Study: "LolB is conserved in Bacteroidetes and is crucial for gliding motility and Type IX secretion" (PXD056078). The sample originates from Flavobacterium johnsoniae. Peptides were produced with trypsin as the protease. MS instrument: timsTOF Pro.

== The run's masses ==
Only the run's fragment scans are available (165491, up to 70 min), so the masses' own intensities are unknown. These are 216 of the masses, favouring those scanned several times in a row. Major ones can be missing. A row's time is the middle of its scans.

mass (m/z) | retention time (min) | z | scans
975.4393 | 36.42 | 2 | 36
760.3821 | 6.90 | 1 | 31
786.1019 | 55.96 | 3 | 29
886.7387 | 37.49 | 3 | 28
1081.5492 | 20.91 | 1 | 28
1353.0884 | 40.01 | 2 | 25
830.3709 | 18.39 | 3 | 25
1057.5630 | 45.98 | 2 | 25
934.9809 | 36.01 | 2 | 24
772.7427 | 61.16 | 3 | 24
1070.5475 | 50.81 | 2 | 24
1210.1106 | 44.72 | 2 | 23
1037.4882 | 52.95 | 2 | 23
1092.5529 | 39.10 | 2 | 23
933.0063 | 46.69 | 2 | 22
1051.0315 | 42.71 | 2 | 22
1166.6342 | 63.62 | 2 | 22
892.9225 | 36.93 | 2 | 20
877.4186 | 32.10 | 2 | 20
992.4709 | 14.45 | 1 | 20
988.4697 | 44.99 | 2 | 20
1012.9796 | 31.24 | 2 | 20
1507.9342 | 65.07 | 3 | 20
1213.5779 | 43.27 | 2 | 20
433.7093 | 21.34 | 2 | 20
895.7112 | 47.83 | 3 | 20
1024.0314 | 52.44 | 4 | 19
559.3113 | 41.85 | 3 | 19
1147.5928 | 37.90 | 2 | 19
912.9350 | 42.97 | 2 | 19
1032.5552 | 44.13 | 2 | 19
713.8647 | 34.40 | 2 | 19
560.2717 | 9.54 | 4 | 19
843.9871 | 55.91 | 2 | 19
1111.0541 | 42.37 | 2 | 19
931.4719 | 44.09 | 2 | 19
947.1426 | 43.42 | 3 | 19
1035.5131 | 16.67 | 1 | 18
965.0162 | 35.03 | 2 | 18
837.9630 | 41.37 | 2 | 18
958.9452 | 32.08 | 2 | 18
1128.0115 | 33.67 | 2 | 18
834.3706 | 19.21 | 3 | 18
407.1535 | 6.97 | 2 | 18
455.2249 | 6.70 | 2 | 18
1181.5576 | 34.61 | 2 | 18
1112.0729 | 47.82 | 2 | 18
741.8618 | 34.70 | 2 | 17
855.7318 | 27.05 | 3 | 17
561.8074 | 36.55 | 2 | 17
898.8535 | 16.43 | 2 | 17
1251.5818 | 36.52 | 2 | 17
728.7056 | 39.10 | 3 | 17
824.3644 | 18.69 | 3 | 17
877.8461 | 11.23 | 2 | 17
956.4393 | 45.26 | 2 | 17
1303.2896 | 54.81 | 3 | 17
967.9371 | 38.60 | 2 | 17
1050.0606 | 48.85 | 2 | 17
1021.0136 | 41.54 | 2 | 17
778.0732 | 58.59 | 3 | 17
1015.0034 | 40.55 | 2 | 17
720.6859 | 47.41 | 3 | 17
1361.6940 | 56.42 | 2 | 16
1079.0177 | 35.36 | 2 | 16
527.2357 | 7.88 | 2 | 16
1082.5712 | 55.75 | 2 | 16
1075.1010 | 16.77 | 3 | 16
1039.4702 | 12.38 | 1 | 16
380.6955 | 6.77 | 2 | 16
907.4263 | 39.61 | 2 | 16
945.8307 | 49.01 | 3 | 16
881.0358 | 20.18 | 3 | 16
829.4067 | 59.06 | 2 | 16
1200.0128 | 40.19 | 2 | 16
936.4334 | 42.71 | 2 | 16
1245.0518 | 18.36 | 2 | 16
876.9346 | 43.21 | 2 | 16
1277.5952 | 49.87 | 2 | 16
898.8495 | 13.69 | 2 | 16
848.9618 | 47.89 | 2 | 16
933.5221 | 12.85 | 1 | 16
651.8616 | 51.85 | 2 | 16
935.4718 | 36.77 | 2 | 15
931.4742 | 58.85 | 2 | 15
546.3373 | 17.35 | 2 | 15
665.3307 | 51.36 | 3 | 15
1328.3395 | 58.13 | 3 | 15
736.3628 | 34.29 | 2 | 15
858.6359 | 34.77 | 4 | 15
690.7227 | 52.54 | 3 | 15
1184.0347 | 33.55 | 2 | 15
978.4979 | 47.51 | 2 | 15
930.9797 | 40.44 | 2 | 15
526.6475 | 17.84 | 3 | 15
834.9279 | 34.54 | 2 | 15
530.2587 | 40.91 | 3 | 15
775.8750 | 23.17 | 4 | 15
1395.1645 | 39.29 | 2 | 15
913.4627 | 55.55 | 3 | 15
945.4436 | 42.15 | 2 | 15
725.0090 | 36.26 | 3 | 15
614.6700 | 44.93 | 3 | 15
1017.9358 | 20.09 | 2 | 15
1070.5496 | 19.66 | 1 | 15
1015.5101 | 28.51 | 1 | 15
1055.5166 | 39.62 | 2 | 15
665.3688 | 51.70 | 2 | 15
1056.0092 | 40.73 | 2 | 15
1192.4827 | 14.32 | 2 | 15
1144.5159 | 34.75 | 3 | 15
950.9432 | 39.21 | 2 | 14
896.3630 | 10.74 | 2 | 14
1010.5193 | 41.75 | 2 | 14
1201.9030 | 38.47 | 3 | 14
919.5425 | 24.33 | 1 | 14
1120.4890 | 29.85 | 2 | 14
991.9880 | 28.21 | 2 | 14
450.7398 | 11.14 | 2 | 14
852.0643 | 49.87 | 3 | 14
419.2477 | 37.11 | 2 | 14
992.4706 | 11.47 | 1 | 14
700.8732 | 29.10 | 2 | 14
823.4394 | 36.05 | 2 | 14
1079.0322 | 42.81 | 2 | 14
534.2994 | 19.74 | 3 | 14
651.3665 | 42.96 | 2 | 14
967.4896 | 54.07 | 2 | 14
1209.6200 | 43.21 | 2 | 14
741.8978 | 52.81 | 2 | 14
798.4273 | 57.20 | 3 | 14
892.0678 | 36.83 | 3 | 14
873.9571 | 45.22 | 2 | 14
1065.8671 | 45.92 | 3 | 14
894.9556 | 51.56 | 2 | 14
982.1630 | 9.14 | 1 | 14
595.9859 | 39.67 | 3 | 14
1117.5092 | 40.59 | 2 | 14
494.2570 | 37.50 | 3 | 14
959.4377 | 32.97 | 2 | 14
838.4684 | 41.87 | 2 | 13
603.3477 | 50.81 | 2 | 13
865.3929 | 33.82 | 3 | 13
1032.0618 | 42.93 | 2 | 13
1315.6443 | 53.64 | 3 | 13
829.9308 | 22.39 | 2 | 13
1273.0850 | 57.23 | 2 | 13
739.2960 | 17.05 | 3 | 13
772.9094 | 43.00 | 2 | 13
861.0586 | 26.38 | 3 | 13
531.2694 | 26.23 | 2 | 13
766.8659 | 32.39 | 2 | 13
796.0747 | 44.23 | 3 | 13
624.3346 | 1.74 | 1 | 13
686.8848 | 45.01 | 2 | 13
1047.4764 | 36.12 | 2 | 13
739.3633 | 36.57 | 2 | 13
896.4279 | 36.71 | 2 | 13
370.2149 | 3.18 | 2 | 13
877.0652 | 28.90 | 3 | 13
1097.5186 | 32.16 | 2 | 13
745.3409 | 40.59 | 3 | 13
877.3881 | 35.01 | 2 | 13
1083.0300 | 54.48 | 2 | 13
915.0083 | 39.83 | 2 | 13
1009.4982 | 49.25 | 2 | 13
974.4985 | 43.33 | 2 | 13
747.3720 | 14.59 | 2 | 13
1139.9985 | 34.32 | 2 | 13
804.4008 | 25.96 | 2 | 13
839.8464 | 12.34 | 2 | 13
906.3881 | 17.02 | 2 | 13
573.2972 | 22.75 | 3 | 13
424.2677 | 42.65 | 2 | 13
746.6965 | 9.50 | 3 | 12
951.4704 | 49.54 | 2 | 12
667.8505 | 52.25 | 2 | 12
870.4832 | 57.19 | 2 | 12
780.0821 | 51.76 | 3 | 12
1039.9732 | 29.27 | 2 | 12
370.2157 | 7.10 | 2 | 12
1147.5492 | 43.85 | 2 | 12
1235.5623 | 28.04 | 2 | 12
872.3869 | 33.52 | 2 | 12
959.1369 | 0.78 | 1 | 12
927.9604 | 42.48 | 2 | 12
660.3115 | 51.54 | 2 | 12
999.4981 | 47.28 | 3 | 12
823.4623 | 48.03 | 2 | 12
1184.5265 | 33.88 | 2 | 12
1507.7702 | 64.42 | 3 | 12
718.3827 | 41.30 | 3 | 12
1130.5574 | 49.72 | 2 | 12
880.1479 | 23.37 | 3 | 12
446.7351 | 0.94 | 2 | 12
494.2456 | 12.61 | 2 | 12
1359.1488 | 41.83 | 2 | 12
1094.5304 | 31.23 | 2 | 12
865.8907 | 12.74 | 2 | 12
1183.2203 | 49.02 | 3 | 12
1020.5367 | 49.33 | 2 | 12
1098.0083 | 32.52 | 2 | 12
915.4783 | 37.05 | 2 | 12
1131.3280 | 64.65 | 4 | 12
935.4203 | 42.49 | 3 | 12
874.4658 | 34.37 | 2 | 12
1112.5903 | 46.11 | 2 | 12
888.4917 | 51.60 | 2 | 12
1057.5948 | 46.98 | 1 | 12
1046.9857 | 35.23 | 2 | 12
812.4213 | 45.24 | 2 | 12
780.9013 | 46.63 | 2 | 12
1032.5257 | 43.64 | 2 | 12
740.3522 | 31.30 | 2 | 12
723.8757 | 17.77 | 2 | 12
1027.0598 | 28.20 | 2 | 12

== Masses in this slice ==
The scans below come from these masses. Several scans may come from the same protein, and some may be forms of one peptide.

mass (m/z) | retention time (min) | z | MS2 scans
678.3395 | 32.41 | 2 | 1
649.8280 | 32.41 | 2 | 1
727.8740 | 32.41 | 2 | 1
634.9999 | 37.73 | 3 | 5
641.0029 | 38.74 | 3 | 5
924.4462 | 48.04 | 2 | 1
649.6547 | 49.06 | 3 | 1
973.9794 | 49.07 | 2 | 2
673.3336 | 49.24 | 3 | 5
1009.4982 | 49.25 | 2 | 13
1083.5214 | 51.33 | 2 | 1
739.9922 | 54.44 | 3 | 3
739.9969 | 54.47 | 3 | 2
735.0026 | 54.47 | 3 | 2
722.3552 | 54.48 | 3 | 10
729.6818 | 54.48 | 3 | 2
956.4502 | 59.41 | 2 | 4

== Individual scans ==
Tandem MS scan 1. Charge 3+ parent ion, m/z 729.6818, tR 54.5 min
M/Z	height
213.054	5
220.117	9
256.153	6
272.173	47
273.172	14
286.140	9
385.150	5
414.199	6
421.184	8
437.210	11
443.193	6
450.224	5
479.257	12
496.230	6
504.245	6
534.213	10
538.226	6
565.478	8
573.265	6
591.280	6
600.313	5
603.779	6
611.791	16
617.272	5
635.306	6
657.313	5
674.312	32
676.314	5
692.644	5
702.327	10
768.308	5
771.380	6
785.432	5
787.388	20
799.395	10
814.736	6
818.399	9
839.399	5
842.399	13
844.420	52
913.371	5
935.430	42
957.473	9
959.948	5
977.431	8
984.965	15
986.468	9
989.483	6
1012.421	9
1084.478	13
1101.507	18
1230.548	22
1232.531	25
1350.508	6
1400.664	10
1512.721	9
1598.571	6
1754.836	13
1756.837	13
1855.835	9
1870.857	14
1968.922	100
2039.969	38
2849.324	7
Candidate: FAVDASNLFNEIGLTEGDPR, carrying a sodium ion in place of a proton (+21.982 Da) at an undetermined site
Match probability: 0.90
Other possibilities: nothing close
From: Outer membrane receptor proteins, mostly Fe transport (SAMN05444388_101690, A0A1M5H4G5)
Marked peaks:
m/z 272.173: y2
m/z 573.265: y5
m/z 674.312: y6
m/z 787.388: y7
m/z 844.420: y8
m/z 479.257: y9 2+
m/z 611.791: y11 2+
m/z 842.399: y15 2+
m/z 1754.836: y16
m/z 935.430: y17 2+
m/z 1968.922: y18
m/z 984.965: y18 2+
m/z 2039.969: y19
m/z 504.245: b5
m/z 591.280: b6
m/z 818.399: b8
m/z 1230.548: b11
m/z 1400.664: b13
m/z 414.199: y8-NH3 2+
m/z 676.314: y12-H2O 2+
m/z 286.140: AVD internal

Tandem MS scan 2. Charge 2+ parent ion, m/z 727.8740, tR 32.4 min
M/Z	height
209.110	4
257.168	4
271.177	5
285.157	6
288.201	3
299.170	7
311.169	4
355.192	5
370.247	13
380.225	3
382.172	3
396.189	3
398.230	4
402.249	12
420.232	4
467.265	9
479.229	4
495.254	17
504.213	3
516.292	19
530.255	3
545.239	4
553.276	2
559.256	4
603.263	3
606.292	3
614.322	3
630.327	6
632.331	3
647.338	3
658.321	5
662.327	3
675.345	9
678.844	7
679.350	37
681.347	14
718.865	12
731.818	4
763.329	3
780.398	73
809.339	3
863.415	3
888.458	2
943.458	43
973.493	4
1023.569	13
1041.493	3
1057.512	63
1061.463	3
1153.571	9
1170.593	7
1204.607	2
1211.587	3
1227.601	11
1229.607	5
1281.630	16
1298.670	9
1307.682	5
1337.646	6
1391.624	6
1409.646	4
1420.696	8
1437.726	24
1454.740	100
Candidate: VGAGLNYTYNNLR
Match probability: 0.99
Other possibilities: nothing close
From: Outer membrane receptor proteins, mostly Fe transport (SAMN05444388_101690, A0A1M5H4G5)
Marked peaks:
m/z 288.201: y2
m/z 402.249: y3
m/z 516.292: y4
m/z 679.350: y5
m/z 780.398: y6
m/z 943.458: y7
m/z 1057.512: y8
m/z 1170.593: y9
m/z 1227.601: y10
m/z 1298.670: y11
m/z 285.157: b4
m/z 675.345: b7
m/z 271.177: y2-NH3
m/z 662.327: y5-NH3
m/z 1153.571: y9-NH3
m/z 1281.630: y11-NH3
m/z 1337.646: y12-H2O
m/z 380.225: b5-H2O
m/z 495.254: b6-NH3
m/z 658.321: b7-NH3
m/z 718.865: precursor-H2O 2+
m/z 1454.740: precursor
m/z 299.170: GAGL internal

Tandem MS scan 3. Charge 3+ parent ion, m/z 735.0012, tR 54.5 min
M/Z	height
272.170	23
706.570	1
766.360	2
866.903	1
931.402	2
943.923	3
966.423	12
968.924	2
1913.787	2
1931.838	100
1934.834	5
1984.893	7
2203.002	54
Candidate: not identified

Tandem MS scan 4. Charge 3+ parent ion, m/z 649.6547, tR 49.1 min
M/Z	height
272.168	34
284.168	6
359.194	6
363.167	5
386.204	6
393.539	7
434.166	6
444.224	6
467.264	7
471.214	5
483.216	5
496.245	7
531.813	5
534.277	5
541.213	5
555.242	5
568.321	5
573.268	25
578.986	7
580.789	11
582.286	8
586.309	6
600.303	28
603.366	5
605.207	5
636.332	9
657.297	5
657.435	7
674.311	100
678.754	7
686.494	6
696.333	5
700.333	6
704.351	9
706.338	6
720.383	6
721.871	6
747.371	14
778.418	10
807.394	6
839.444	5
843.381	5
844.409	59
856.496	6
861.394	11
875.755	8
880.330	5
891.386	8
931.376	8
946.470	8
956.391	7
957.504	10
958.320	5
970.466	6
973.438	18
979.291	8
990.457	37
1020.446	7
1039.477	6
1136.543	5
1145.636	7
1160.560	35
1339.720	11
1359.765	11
Compared with scan 1, the neutral mass is about 240.08 Da lighter. The peaks in common include scan 1's y2, y5, y6 and y8. Moved by the same mass: scan 1's b11 to 990.457 (b9 here), b13 to 1160.560 (b11 here).
Candidate: VDASNLFNEIGLTEGDPR
Match probability: 0.99
Other possibilities: nothing close
From: Outer membrane receptor proteins, mostly Fe transport (SAMN05444388_101690, A0A1M5H4G5)
Marked peaks:
m/z 272.168: y2
m/z 444.224: y4
m/z 573.268: y5
m/z 674.311: y6
m/z 844.409: y8
m/z 957.504: y9
m/z 600.303: b6
m/z 747.371: b7
m/z 990.457: b9
m/z 1160.560: b11
m/z 555.242: y5-H2O
m/z 721.871: y13-H2O 2+
m/z 582.286: b6-H2O
m/z 973.438: b9-NH3
m/z 386.204: ASNL internal

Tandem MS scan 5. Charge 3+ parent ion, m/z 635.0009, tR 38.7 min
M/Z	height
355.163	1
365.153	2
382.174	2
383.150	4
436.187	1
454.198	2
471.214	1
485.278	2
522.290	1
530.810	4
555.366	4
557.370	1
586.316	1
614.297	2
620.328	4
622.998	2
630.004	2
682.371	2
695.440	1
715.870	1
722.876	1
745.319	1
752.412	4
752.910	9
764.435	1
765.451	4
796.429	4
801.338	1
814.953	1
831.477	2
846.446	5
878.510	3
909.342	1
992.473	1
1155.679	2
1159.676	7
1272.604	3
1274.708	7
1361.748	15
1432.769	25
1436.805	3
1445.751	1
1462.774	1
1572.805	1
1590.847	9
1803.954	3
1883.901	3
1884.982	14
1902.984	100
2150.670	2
Candidate: QT[Dehydrated]TSAASDVFMARPILGR
Match probability: 0.85
Other possibilities: nothing close
From: Outer membrane receptor proteins, mostly Fe transport (SAMN05444388_101690, A0A1M5H4G5)
Marked peaks:
m/z 555.366: y5
m/z 530.810: y9 2+
m/z 1159.676: y10
m/z 1274.708: y11
m/z 1361.748: y12
m/z 1432.769: y13
m/z 752.412: y14 2+
m/z 1590.847: y15
m/z 846.446: y16 2+
m/z 471.214: b5
m/z 522.290: y9-NH3 2+
m/z 1572.805: y15-H2O
m/z 382.174: b4-H2O
m/z 383.150: b4-NH3
m/z 454.198: b5-NH3
m/z 1902.984: precursor

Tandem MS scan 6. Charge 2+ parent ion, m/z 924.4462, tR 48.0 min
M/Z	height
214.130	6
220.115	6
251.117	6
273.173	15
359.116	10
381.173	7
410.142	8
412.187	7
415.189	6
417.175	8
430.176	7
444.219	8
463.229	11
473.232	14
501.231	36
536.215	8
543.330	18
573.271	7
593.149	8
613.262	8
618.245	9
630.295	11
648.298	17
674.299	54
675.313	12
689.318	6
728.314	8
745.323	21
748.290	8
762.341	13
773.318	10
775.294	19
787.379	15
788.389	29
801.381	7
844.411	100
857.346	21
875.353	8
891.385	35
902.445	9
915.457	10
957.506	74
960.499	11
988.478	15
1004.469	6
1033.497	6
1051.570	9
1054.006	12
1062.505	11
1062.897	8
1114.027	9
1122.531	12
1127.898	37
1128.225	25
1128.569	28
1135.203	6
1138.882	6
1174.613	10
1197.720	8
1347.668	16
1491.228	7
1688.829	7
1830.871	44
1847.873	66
Relative to scan 4, the neutral mass is about 99.06 Da lighter. The peaks in common include scan 4's y4, y5, y6, y8 and y9. Shifted by that mass: scan 4's b6 to 501.231 (b5 here), b7 to 648.298 (b6 here), b9 to 891.385 (b8 here).
Candidate: DASNLFNEIGLTEGDPR
Match probability: 0.99
Other possibilities: nothing close
From: Outer membrane receptor proteins, mostly Fe transport (SAMN05444388_101690, A0A1M5H4G5)
Marked peaks:
m/z 444.219: y4
m/z 573.271: y5
m/z 674.299: y6
m/z 787.379: y7
m/z 844.411: y8
m/z 957.506: y9
m/z 1347.668: y12
m/z 501.231: b5
m/z 648.298: b6
m/z 762.341: b7
m/z 891.385: b8
m/z 1004.469: b9
m/z 630.295: b6-H2O
m/z 745.323: b7-NH3
m/z 473.232: a5
m/z 1847.873: precursor

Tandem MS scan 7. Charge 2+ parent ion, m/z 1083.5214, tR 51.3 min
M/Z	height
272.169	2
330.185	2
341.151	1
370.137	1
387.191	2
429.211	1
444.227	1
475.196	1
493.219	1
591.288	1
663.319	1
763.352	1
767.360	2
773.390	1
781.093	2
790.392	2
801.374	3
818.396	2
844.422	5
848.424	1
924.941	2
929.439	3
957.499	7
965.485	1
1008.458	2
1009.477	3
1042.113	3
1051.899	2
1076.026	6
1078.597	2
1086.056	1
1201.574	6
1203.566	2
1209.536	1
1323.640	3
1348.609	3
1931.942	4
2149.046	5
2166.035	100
Compared with scan 1, the neutral mass is about 21.00 Da lighter. Shared peaks include that scan's b6, b8, y2 and y8. Shifted by that mass, divided by the ion's charge: that scan's b11 to 1209.536, y17 2+ to 924.941.
Candidate: FAVDASNLFN[Deamidated]EIGLTEGDPR
Match probability: 0.85
Other possibilities: nothing close
From: Outer membrane receptor proteins, mostly Fe transport (SAMN05444388_101690, A0A1M5H4G5)
Marked peaks:
m/z 272.169: y2
m/z 387.191: y3
m/z 444.227: y4
m/z 844.422: y8
m/z 957.499: y9
m/z 1201.574: y11
m/z 924.941: y17 2+
m/z 591.288: b6
m/z 818.396: b8
m/z 965.485: b9
m/z 1209.536: b11
m/z 801.374: b8-NH3
m/z 2166.035: precursor

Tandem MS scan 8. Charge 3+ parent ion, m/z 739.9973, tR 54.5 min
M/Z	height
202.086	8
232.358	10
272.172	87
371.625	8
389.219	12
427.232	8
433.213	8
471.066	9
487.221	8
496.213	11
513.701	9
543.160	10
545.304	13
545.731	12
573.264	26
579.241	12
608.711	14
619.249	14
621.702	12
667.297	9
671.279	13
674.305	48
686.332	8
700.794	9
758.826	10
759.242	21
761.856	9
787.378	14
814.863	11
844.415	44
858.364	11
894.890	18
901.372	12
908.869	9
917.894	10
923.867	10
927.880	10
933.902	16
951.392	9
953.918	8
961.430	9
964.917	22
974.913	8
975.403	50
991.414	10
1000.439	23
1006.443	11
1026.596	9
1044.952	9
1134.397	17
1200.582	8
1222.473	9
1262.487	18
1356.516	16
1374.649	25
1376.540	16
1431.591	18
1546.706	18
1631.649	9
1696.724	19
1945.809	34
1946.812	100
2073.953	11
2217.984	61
Candidate: unidentified

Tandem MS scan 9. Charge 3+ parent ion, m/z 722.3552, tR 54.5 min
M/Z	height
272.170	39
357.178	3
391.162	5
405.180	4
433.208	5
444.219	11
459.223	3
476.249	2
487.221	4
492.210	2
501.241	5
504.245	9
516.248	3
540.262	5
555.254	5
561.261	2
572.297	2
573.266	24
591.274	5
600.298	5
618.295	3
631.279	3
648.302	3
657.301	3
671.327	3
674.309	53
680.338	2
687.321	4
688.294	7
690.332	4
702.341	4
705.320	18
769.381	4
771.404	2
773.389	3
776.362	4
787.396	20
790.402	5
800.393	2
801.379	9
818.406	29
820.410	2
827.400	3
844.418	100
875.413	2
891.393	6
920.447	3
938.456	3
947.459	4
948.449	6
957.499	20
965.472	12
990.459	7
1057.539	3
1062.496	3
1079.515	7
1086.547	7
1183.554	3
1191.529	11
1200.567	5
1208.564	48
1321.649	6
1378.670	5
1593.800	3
Relative to scan 7, this peptide measures about 0.98 Da lighter. Recurring here: scan 7's b6, b8, b9, y2, y4, y8 and y9. Shifted by that mass: that scan's b11 to 1208.564, y11 to 1200.567.
Candidate: FAVDASNLFNEIGLTEGDPR
Match probability: 0.99
Other possibilities: nothing close
From: Outer membrane receptor proteins, mostly Fe transport (SAMN05444388_101690, A0A1M5H4G5)
Marked peaks:
m/z 272.170: y2
m/z 444.219: y4
m/z 573.266: y5
m/z 674.309: y6
m/z 787.396: y7
m/z 844.418: y8
m/z 957.499: y9
m/z 1086.547: y10
m/z 1200.567: y11
m/z 433.208: b4
m/z 504.245: b5
m/z 591.274: b6
m/z 705.320: b7
m/z 818.406: b8
m/z 965.472: b9
m/z 1079.515: b10
m/z 1208.564: b11
m/z 1321.649: b12
m/z 1378.670: b13
m/z 555.254: y5-H2O
m/z 769.381: y7-H2O
m/z 827.400: y8-NH3
m/z 1183.554: y11-NH3
m/z 687.321: b7-H2O
m/z 688.294: b7-NH3
m/z 800.393: b8-H2O
m/z 801.379: b8-NH3
m/z 947.459: b9-H2O
m/z 948.449: b9-NH3
m/z 1062.496: b10-NH3
m/z 1191.529: b11-NH3
m/z 476.249: a5
m/z 357.178: NEI internal
m/z 391.162: FNE internal

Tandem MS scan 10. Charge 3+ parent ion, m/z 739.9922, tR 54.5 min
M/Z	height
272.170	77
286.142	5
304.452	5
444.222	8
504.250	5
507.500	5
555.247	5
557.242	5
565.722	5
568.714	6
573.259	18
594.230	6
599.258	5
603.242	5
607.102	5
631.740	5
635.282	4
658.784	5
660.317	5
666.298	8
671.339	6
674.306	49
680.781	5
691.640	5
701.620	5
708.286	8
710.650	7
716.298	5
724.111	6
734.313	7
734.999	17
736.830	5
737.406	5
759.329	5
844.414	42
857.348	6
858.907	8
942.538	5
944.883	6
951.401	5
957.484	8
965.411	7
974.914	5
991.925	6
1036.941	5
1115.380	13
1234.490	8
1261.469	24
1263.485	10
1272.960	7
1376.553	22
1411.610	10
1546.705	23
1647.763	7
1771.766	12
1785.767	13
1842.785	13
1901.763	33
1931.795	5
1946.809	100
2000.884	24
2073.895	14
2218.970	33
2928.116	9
Candidate: FAVDASNLFNEIGLTEGDPR, carrying an iron(III) ion in place of three protons (+52.911 Da) at an undetermined site
Match probability: 0.40
Other possibilities: nothing close
From: Outer membrane receptor proteins, mostly Fe transport (SAMN05444388_101690, A0A1M5H4G5), if the peptide is right
Marked peaks:
m/z 272.170: y2
m/z 444.222: y4
m/z 573.259: y5
m/z 674.306: y6
m/z 844.414: y8
m/z 957.484: y9
m/z 1785.767: y16
m/z 504.250: b5
m/z 1261.469: b11
m/z 1946.809: b18
m/z 555.247: y5-H2O
m/z 991.925: y18-NH3 2+
m/z 734.313: precursor-NH3 3+
m/z 286.142: AVD internal

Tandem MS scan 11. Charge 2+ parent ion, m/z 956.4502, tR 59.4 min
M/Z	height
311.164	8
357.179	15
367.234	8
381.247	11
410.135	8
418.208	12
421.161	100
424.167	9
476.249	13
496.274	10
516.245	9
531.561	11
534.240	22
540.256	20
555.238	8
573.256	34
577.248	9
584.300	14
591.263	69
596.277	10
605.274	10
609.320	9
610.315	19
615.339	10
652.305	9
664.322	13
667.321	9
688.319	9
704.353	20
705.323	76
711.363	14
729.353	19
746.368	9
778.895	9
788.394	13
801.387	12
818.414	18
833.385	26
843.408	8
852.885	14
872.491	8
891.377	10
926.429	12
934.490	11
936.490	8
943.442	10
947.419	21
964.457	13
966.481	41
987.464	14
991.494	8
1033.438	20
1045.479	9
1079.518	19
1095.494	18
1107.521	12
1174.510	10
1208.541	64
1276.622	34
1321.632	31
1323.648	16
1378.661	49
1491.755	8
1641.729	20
Against scan 9, the neutral mass is about 253.16 Da lighter. Recurring here: scan 9's b7, b8, b10, b11, b12 and b13. Moved by the same mass: that scan's y6 to 421.161 (y4 here), y7 to 534.240 (y5 here), y8 to 591.263 (y6 here), y9 to 704.353 (y7 here), y10 to 833.385 (y8 here).
Candidate: FAVDASNLFNEIGLTEGD
Match probability: 0.90
Other possibilities: nothing close
From: Outer membrane receptor proteins, mostly Fe transport (SAMN05444388_101690, A0A1M5H4G5)
Marked peaks:
m/z 421.161: y4
m/z 534.240: y5
m/z 591.263: y6
m/z 704.353: y7
m/z 833.385: y8
m/z 947.419: y9
m/z 705.323: b7
m/z 818.414: b8
m/z 1079.518: b10
m/z 1208.541: b11
m/z 1321.632: b12
m/z 1378.661: b13
m/z 1491.755: b14
m/z 573.256: b6-H2O
m/z 801.387: b8-NH3
m/z 357.179: NEI internal

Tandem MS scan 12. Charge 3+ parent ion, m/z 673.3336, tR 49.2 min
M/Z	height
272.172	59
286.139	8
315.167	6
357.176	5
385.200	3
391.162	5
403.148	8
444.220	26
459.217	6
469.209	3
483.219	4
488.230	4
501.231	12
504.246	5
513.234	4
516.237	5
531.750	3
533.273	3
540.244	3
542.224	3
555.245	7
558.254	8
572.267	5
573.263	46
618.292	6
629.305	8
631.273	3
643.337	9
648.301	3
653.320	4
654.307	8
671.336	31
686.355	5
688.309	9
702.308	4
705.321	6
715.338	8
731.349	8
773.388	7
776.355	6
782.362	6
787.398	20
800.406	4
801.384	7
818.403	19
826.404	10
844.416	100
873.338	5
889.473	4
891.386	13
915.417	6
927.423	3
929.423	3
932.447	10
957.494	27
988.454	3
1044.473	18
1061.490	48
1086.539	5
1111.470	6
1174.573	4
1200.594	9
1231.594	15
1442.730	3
Compared with scan 4, this peptide measures about 71.04 Da heavier. Shared peaks include scan 4's y2, y4, y5, y8 and y9. Moved by the same mass: that scan's b6 to 671.336 (b7 here), b7 to 818.403 (b8 here), b9 to 1061.490 (b10 here), b11 to 1231.594 (b12 here).
Candidate: AVDASNLFNEIGLTEGDPR
Match probability: 0.98
Other possibilities: nothing close
From: Outer membrane receptor proteins, mostly Fe transport (SAMN05444388_101690, A0A1M5H4G5)
Marked peaks:
m/z 272.172: y2
m/z 444.220: y4
m/z 573.263: y5
m/z 787.398: y7
m/z 844.416: y8
m/z 957.494: y9
m/z 1086.539: y10
m/z 1200.594: y11
m/z 286.139: b3
m/z 357.176: b4
m/z 558.254: b6
m/z 671.336: b7
m/z 818.403: b8
m/z 932.447: b9
m/z 1061.490: b10
m/z 1174.573: b11
m/z 1231.594: b12
m/z 385.200: y7-H2O 2+
m/z 826.404: y8-H2O
m/z 1442.730: y13-H2O
m/z 540.244: b6-H2O
m/z 653.320: b7-H2O
m/z 654.307: b7-NH3
m/z 801.384: b8-NH3
m/z 915.417: b9-NH3
m/z 643.337: a7
m/z 315.167: SNL internal
m/z 391.162: FNE internal
m/z 403.148: TEGD internal
m/z 504.246: LFNE internal

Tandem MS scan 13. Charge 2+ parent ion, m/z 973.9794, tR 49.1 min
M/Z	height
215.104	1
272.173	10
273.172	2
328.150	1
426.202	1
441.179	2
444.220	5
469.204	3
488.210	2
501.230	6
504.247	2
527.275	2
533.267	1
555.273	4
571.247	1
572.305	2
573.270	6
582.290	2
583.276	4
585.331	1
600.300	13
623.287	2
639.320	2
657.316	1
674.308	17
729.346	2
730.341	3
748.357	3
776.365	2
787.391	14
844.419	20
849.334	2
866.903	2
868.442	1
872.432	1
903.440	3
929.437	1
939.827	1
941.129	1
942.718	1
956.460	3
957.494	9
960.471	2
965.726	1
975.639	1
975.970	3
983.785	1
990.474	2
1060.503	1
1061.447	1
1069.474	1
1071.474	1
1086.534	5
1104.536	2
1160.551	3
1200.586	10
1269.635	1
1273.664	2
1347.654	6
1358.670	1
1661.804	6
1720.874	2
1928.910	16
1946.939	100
Same neutral mass as scan 4, at another charge and at about the same time. The peaks in common include scan 4's b6, b11, y2, y4, y5, y6, y8 and y9.
Candidate: VDASNLFNEIGLTEGDPR
Match probability: 0.99
Other possibilities: nothing close
From: Outer membrane receptor proteins, mostly Fe transport (SAMN05444388_101690, A0A1M5H4G5)
Marked peaks:
m/z 272.173: y2
m/z 444.220: y4
m/z 573.270: y5
m/z 674.308: y6
m/z 787.391: y7
m/z 844.419: y8
m/z 957.494: y9
m/z 1086.534: y10
m/z 1200.586: y11
m/z 1347.654: y12
m/z 1661.804: y15
m/z 215.104: b2
m/z 600.300: b6
m/z 1160.551: b11
m/z 1273.664: b12
m/z 426.202: y4-H2O
m/z 469.204: b5-H2O
m/z 582.290: b6-H2O
m/z 583.276: b6-NH3
m/z 729.346: b7-H2O
m/z 730.341: b7-NH3
m/z 572.305: a6
m/z 1946.939: precursor
m/z 504.247: LFNE internal

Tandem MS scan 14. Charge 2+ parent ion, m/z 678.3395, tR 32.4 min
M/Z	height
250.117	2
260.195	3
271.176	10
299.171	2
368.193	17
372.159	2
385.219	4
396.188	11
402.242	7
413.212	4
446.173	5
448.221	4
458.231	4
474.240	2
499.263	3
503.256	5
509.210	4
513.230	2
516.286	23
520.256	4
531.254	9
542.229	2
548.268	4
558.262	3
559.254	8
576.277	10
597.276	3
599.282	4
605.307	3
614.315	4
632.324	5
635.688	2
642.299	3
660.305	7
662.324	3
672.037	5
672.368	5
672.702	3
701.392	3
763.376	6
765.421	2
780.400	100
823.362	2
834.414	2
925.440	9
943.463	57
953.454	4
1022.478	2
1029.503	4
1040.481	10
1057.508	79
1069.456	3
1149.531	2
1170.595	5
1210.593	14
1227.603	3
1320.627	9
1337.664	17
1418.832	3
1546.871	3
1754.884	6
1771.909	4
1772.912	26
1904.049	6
Compared with scan 2, this peptide measures about 99.07 Da lighter. The peaks in common include scan 2's y3, y4, y6, y7, y8, y9 and y10. Moved by the same mass: that scan's b7 to 576.277 (b6 here).
Candidate: GAGLNYTYNNLR
Match probability: 0.99
Other possibilities: nothing close
From: Outer membrane receptor proteins, mostly Fe transport (SAMN05444388_101690, A0A1M5H4G5)
Marked peaks:
m/z 402.242: y3
m/z 516.286: y4
m/z 780.400: y6
m/z 943.463: y7
m/z 1057.508: y8
m/z 1170.595: y9
m/z 1227.603: y10
m/z 614.315: y10 2+
m/z 299.171: b4
m/z 413.212: b5
m/z 576.277: b6
m/z 271.176: y2-NH3
m/z 385.219: y3-NH3
m/z 499.263: y4-NH3
m/z 662.324: y5-NH3
m/z 763.376: y6-NH3
m/z 925.440: y7-H2O
m/z 1040.481: y8-NH3
m/z 520.256: y8-H2O 2+
m/z 1210.593: y10-NH3
m/z 605.307: y10-H2O 2+
m/z 396.188: b5-NH3
m/z 558.262: b6-H2O
m/z 559.254: b6-NH3
m/z 660.305: b7-NH3
m/z 823.362: b8-NH3
m/z 448.221: GLNY internal

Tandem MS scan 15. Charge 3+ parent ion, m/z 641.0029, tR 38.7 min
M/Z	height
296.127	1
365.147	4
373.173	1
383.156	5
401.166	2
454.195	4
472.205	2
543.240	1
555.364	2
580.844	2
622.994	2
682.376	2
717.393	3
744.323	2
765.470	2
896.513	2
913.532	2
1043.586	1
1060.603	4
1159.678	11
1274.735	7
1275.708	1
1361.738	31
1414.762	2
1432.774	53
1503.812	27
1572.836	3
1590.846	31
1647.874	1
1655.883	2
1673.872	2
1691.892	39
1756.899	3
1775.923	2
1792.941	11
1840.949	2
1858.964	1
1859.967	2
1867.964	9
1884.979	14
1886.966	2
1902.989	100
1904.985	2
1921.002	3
Against scan 5, the neutral mass is about 18.01 Da heavier. The peaks in common include scan 5's y5, y10, y12, y13 and y15.
Candidate: QTTSAASDVFMARPILGR
Match probability: 0.99
Other possibilities: nothing close
From: Outer membrane receptor proteins, mostly Fe transport (SAMN05444388_101690, A0A1M5H4G5)
Marked peaks:
m/z 555.364: y5
m/z 1060.603: y9
m/z 1159.678: y10
m/z 1361.738: y12
m/z 1432.774: y13
m/z 1503.812: y14
m/z 1590.846: y15
m/z 1691.892: y16
m/z 1792.941: y17
m/z 765.470: y7-NH3
m/z 896.513: y8-NH3
m/z 1043.586: y9-NH3
m/z 1414.762: y13-H2O
m/z 1572.836: y15-H2O
m/z 1673.872: y16-H2O
m/z 1775.923: y17-NH3
m/z 401.166: b4-NH3
m/z 472.205: b5-NH3
m/z 543.240: b6-NH3
m/z 744.323: b8-H2O
m/z 1921.002: precursor
m/z 373.173: ASDV internal

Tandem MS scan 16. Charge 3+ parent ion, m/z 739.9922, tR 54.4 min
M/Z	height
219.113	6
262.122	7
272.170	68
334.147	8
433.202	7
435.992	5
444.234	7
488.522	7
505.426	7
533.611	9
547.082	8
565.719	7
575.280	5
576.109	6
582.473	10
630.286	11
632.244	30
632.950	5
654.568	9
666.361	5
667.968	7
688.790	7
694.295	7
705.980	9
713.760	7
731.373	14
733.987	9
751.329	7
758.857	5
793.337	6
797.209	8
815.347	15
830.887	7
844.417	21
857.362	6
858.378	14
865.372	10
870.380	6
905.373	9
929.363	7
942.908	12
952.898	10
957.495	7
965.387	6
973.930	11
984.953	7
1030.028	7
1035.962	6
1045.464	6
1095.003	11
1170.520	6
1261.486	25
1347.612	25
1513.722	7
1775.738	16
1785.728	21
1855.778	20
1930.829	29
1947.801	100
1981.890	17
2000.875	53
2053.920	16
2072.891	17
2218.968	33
Candidate: FAVDASNLFNEIGLTEGDPR with an iron(III) ion in place of three protons (+52.911 Da); the site is not settled
Match probability: 0.40
Other possibilities: nothing close
From: Outer membrane receptor proteins, mostly Fe transport (SAMN05444388_101690, A0A1M5H4G5), if the peptide is right
Marked peaks:
m/z 272.170: y2
m/z 844.417: y8
m/z 957.495: y9
m/z 1785.728: y16
m/z 1035.962: y19 2+
m/z 219.113: b2
m/z 433.202: b4
m/z 1261.486: b11
m/z 733.987: precursor-H2O 3+

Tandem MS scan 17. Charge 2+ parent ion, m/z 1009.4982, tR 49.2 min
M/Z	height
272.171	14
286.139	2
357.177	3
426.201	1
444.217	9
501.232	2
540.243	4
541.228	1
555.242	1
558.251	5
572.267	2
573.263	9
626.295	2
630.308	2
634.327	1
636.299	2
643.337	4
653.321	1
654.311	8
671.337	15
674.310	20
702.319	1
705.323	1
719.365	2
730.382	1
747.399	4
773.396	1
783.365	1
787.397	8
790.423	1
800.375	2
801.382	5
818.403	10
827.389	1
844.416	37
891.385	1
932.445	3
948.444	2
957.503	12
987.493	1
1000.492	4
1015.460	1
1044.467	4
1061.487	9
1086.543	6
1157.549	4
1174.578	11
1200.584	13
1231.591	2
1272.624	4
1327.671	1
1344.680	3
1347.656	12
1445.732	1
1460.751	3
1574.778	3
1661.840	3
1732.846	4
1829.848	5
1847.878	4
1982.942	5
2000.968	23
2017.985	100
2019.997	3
Same neutral mass as scan 12, in a different charge state and at about the same time. The peaks in common include that scan's b12, y2, y5, y7, y8, y9, y10 and y11.
Candidate: AVDASNLFNEIGLTEGDPR
Match probability: 0.99
Other possibilities: nothing close
From: Outer membrane receptor proteins, mostly Fe transport (SAMN05444388_101690, A0A1M5H4G5)
Marked peaks:
m/z 272.171: y2
m/z 573.263: y5
m/z 674.310: y6
m/z 787.397: y7
m/z 844.416: y8
m/z 957.503: y9
m/z 1086.543: y10
m/z 1200.584: y11
m/z 1347.656: y12
m/z 1460.751: y13
m/z 1661.840: y15
m/z 1732.846: y16
m/z 1847.878: y17
m/z 286.139: b3
m/z 357.177: b4
m/z 444.217: b5
m/z 558.251: b6
m/z 671.337: b7
m/z 818.403: b8
m/z 932.445: b9
m/z 1061.487: b10
m/z 1174.578: b11
m/z 1231.591: b12
m/z 1344.680: b13
m/z 1445.732: b14
m/z 1574.778: b15
m/z 555.242: y5-H2O
m/z 827.389: y8-NH3
m/z 1829.848: y17-H2O
m/z 426.201: b5-H2O
m/z 540.243: b6-H2O
m/z 541.228: b6-NH3
m/z 653.321: b7-H2O
m/z 654.311: b7-NH3
m/z 801.382: b8-NH3
m/z 1044.467: b10-NH3
m/z 1157.549: b11-NH3
m/z 1327.671: b13-NH3
m/z 643.337: a7
m/z 1000.492: precursor-H2O 2+
m/z 2017.985: precursor

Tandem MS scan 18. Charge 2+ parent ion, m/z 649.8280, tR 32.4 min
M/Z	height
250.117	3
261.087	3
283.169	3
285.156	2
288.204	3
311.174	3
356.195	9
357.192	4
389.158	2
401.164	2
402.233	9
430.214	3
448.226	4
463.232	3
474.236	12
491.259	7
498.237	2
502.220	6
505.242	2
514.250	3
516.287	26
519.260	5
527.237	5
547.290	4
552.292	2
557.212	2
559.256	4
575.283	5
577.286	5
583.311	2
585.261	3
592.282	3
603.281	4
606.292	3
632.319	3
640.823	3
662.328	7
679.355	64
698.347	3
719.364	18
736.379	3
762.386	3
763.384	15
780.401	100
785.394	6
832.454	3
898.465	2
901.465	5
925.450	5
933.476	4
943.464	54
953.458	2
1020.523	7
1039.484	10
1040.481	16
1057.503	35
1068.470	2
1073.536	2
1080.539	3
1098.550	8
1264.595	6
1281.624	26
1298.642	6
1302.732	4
Compared with scan 14, the neutral mass is about 57.02 Da lighter. Recurring here: that scan's y4, y6, y7 and y8. Shifted by that mass: that scan's b5 to 356.195 (b4 here), b6 to 519.260 (b5 here).
Candidate: AGLNYTYNNLR
Match probability: 0.99
Other possibilities: nothing close
From: Outer membrane receptor proteins, mostly Fe transport (SAMN05444388_101690, A0A1M5H4G5)
Marked peaks:
m/z 288.204: y2
m/z 516.287: y4
m/z 679.355: y5
m/z 780.401: y6
m/z 943.464: y7
m/z 1057.503: y8
m/z 356.195: b4
m/z 519.260: b5
m/z 662.328: y5-NH3
m/z 762.386: y6-H2O
m/z 763.384: y6-NH3
m/z 925.450: y7-H2O
m/z 463.232: y7-H2O 2+
m/z 1039.484: y8-H2O
m/z 1040.481: y8-NH3
m/z 577.286: y9-NH3 2+
m/z 603.281: b6-NH3
m/z 491.259: a5
m/z 640.823: precursor-H2O 2+
m/z 285.156: GLN internal
m/z 505.242: YNNL internal

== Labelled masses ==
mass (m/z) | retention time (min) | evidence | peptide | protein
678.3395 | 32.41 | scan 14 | GAGLNYTYNNLR | Outer membrane receptor proteins, mostly Fe transport (A0A1M5H4G5)
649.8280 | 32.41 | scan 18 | AGLNYTYNNLR | Outer membrane receptor proteins, mostly Fe transport (A0A1M5H4G5)
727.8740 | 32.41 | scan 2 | VGAGLNYTYNNLR | Outer membrane receptor proteins, mostly Fe transport (A0A1M5H4G5)
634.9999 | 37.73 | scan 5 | QT[Dehydrated]TSAASDVFMARPILGR | Outer membrane receptor proteins, mostly Fe transport (A0A1M5H4G5)
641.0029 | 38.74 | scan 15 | QTTSAASDVFMARPILGR | Outer membrane receptor proteins, mostly Fe transport (A0A1M5H4G5)
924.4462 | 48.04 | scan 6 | DASNLFNEIGLTEGDPR | Outer membrane receptor proteins, mostly Fe transport (A0A1M5H4G5)
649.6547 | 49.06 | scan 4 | VDASNLFNEIGLTEGDPR | Outer membrane receptor proteins, mostly Fe transport (A0A1M5H4G5)
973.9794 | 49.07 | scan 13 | VDASNLFNEIGLTEGDPR | Outer membrane receptor proteins, mostly Fe transport (A0A1M5H4G5)
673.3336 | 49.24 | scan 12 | AVDASNLFNEIGLTEGDPR | Outer membrane receptor proteins, mostly Fe transport (A0A1M5H4G5)
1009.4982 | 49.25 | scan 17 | AVDASNLFNEIGLTEGDPR | Outer membrane receptor proteins, mostly Fe transport (A0A1M5H4G5)
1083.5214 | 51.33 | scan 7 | FAVDASNLFN[Deamidated]EIGLTEGDPR | Outer membrane receptor proteins, mostly Fe transport (A0A1M5H4G5)
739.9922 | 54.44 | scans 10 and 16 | FAVDASNLFNEIGLTEGDPR with an iron(III) ion in place of three protons (+52.911 Da); the site is not settled (only a guess) | Outer membrane receptor proteins, mostly Fe transport (A0A1M5H4G5), if the peptide is right
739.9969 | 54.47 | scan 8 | unknown | -
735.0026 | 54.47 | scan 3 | unknown | -
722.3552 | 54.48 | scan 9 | FAVDASNLFNEIGLTEGDPR | Outer membrane receptor proteins, mostly Fe transport (A0A1M5H4G5)
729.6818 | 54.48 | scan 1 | FAVDASNLFNEIGLTEGDPR, carrying a sodium ion in place of a proton (+21.982 Da) at an undetermined site | Outer membrane receptor proteins, mostly Fe transport (A0A1M5H4G5)
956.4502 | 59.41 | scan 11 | FAVDASNLFNEIGLTEGD | Outer membrane receptor proteins, mostly Fe transport (A0A1M5H4G5)

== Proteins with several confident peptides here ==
- Scans 1, 2, 4, 5, 6, 7, 9, 11, 12, 13, 14, 15, 17 and 18: 9 peptides of Outer membrane receptor proteins, mostly Fe transport (SAMN05444388_101690, A0A1M5H4G5). These scans cover residues 819-869 of its 879 residues. Scans 10 and 16 may belong here too.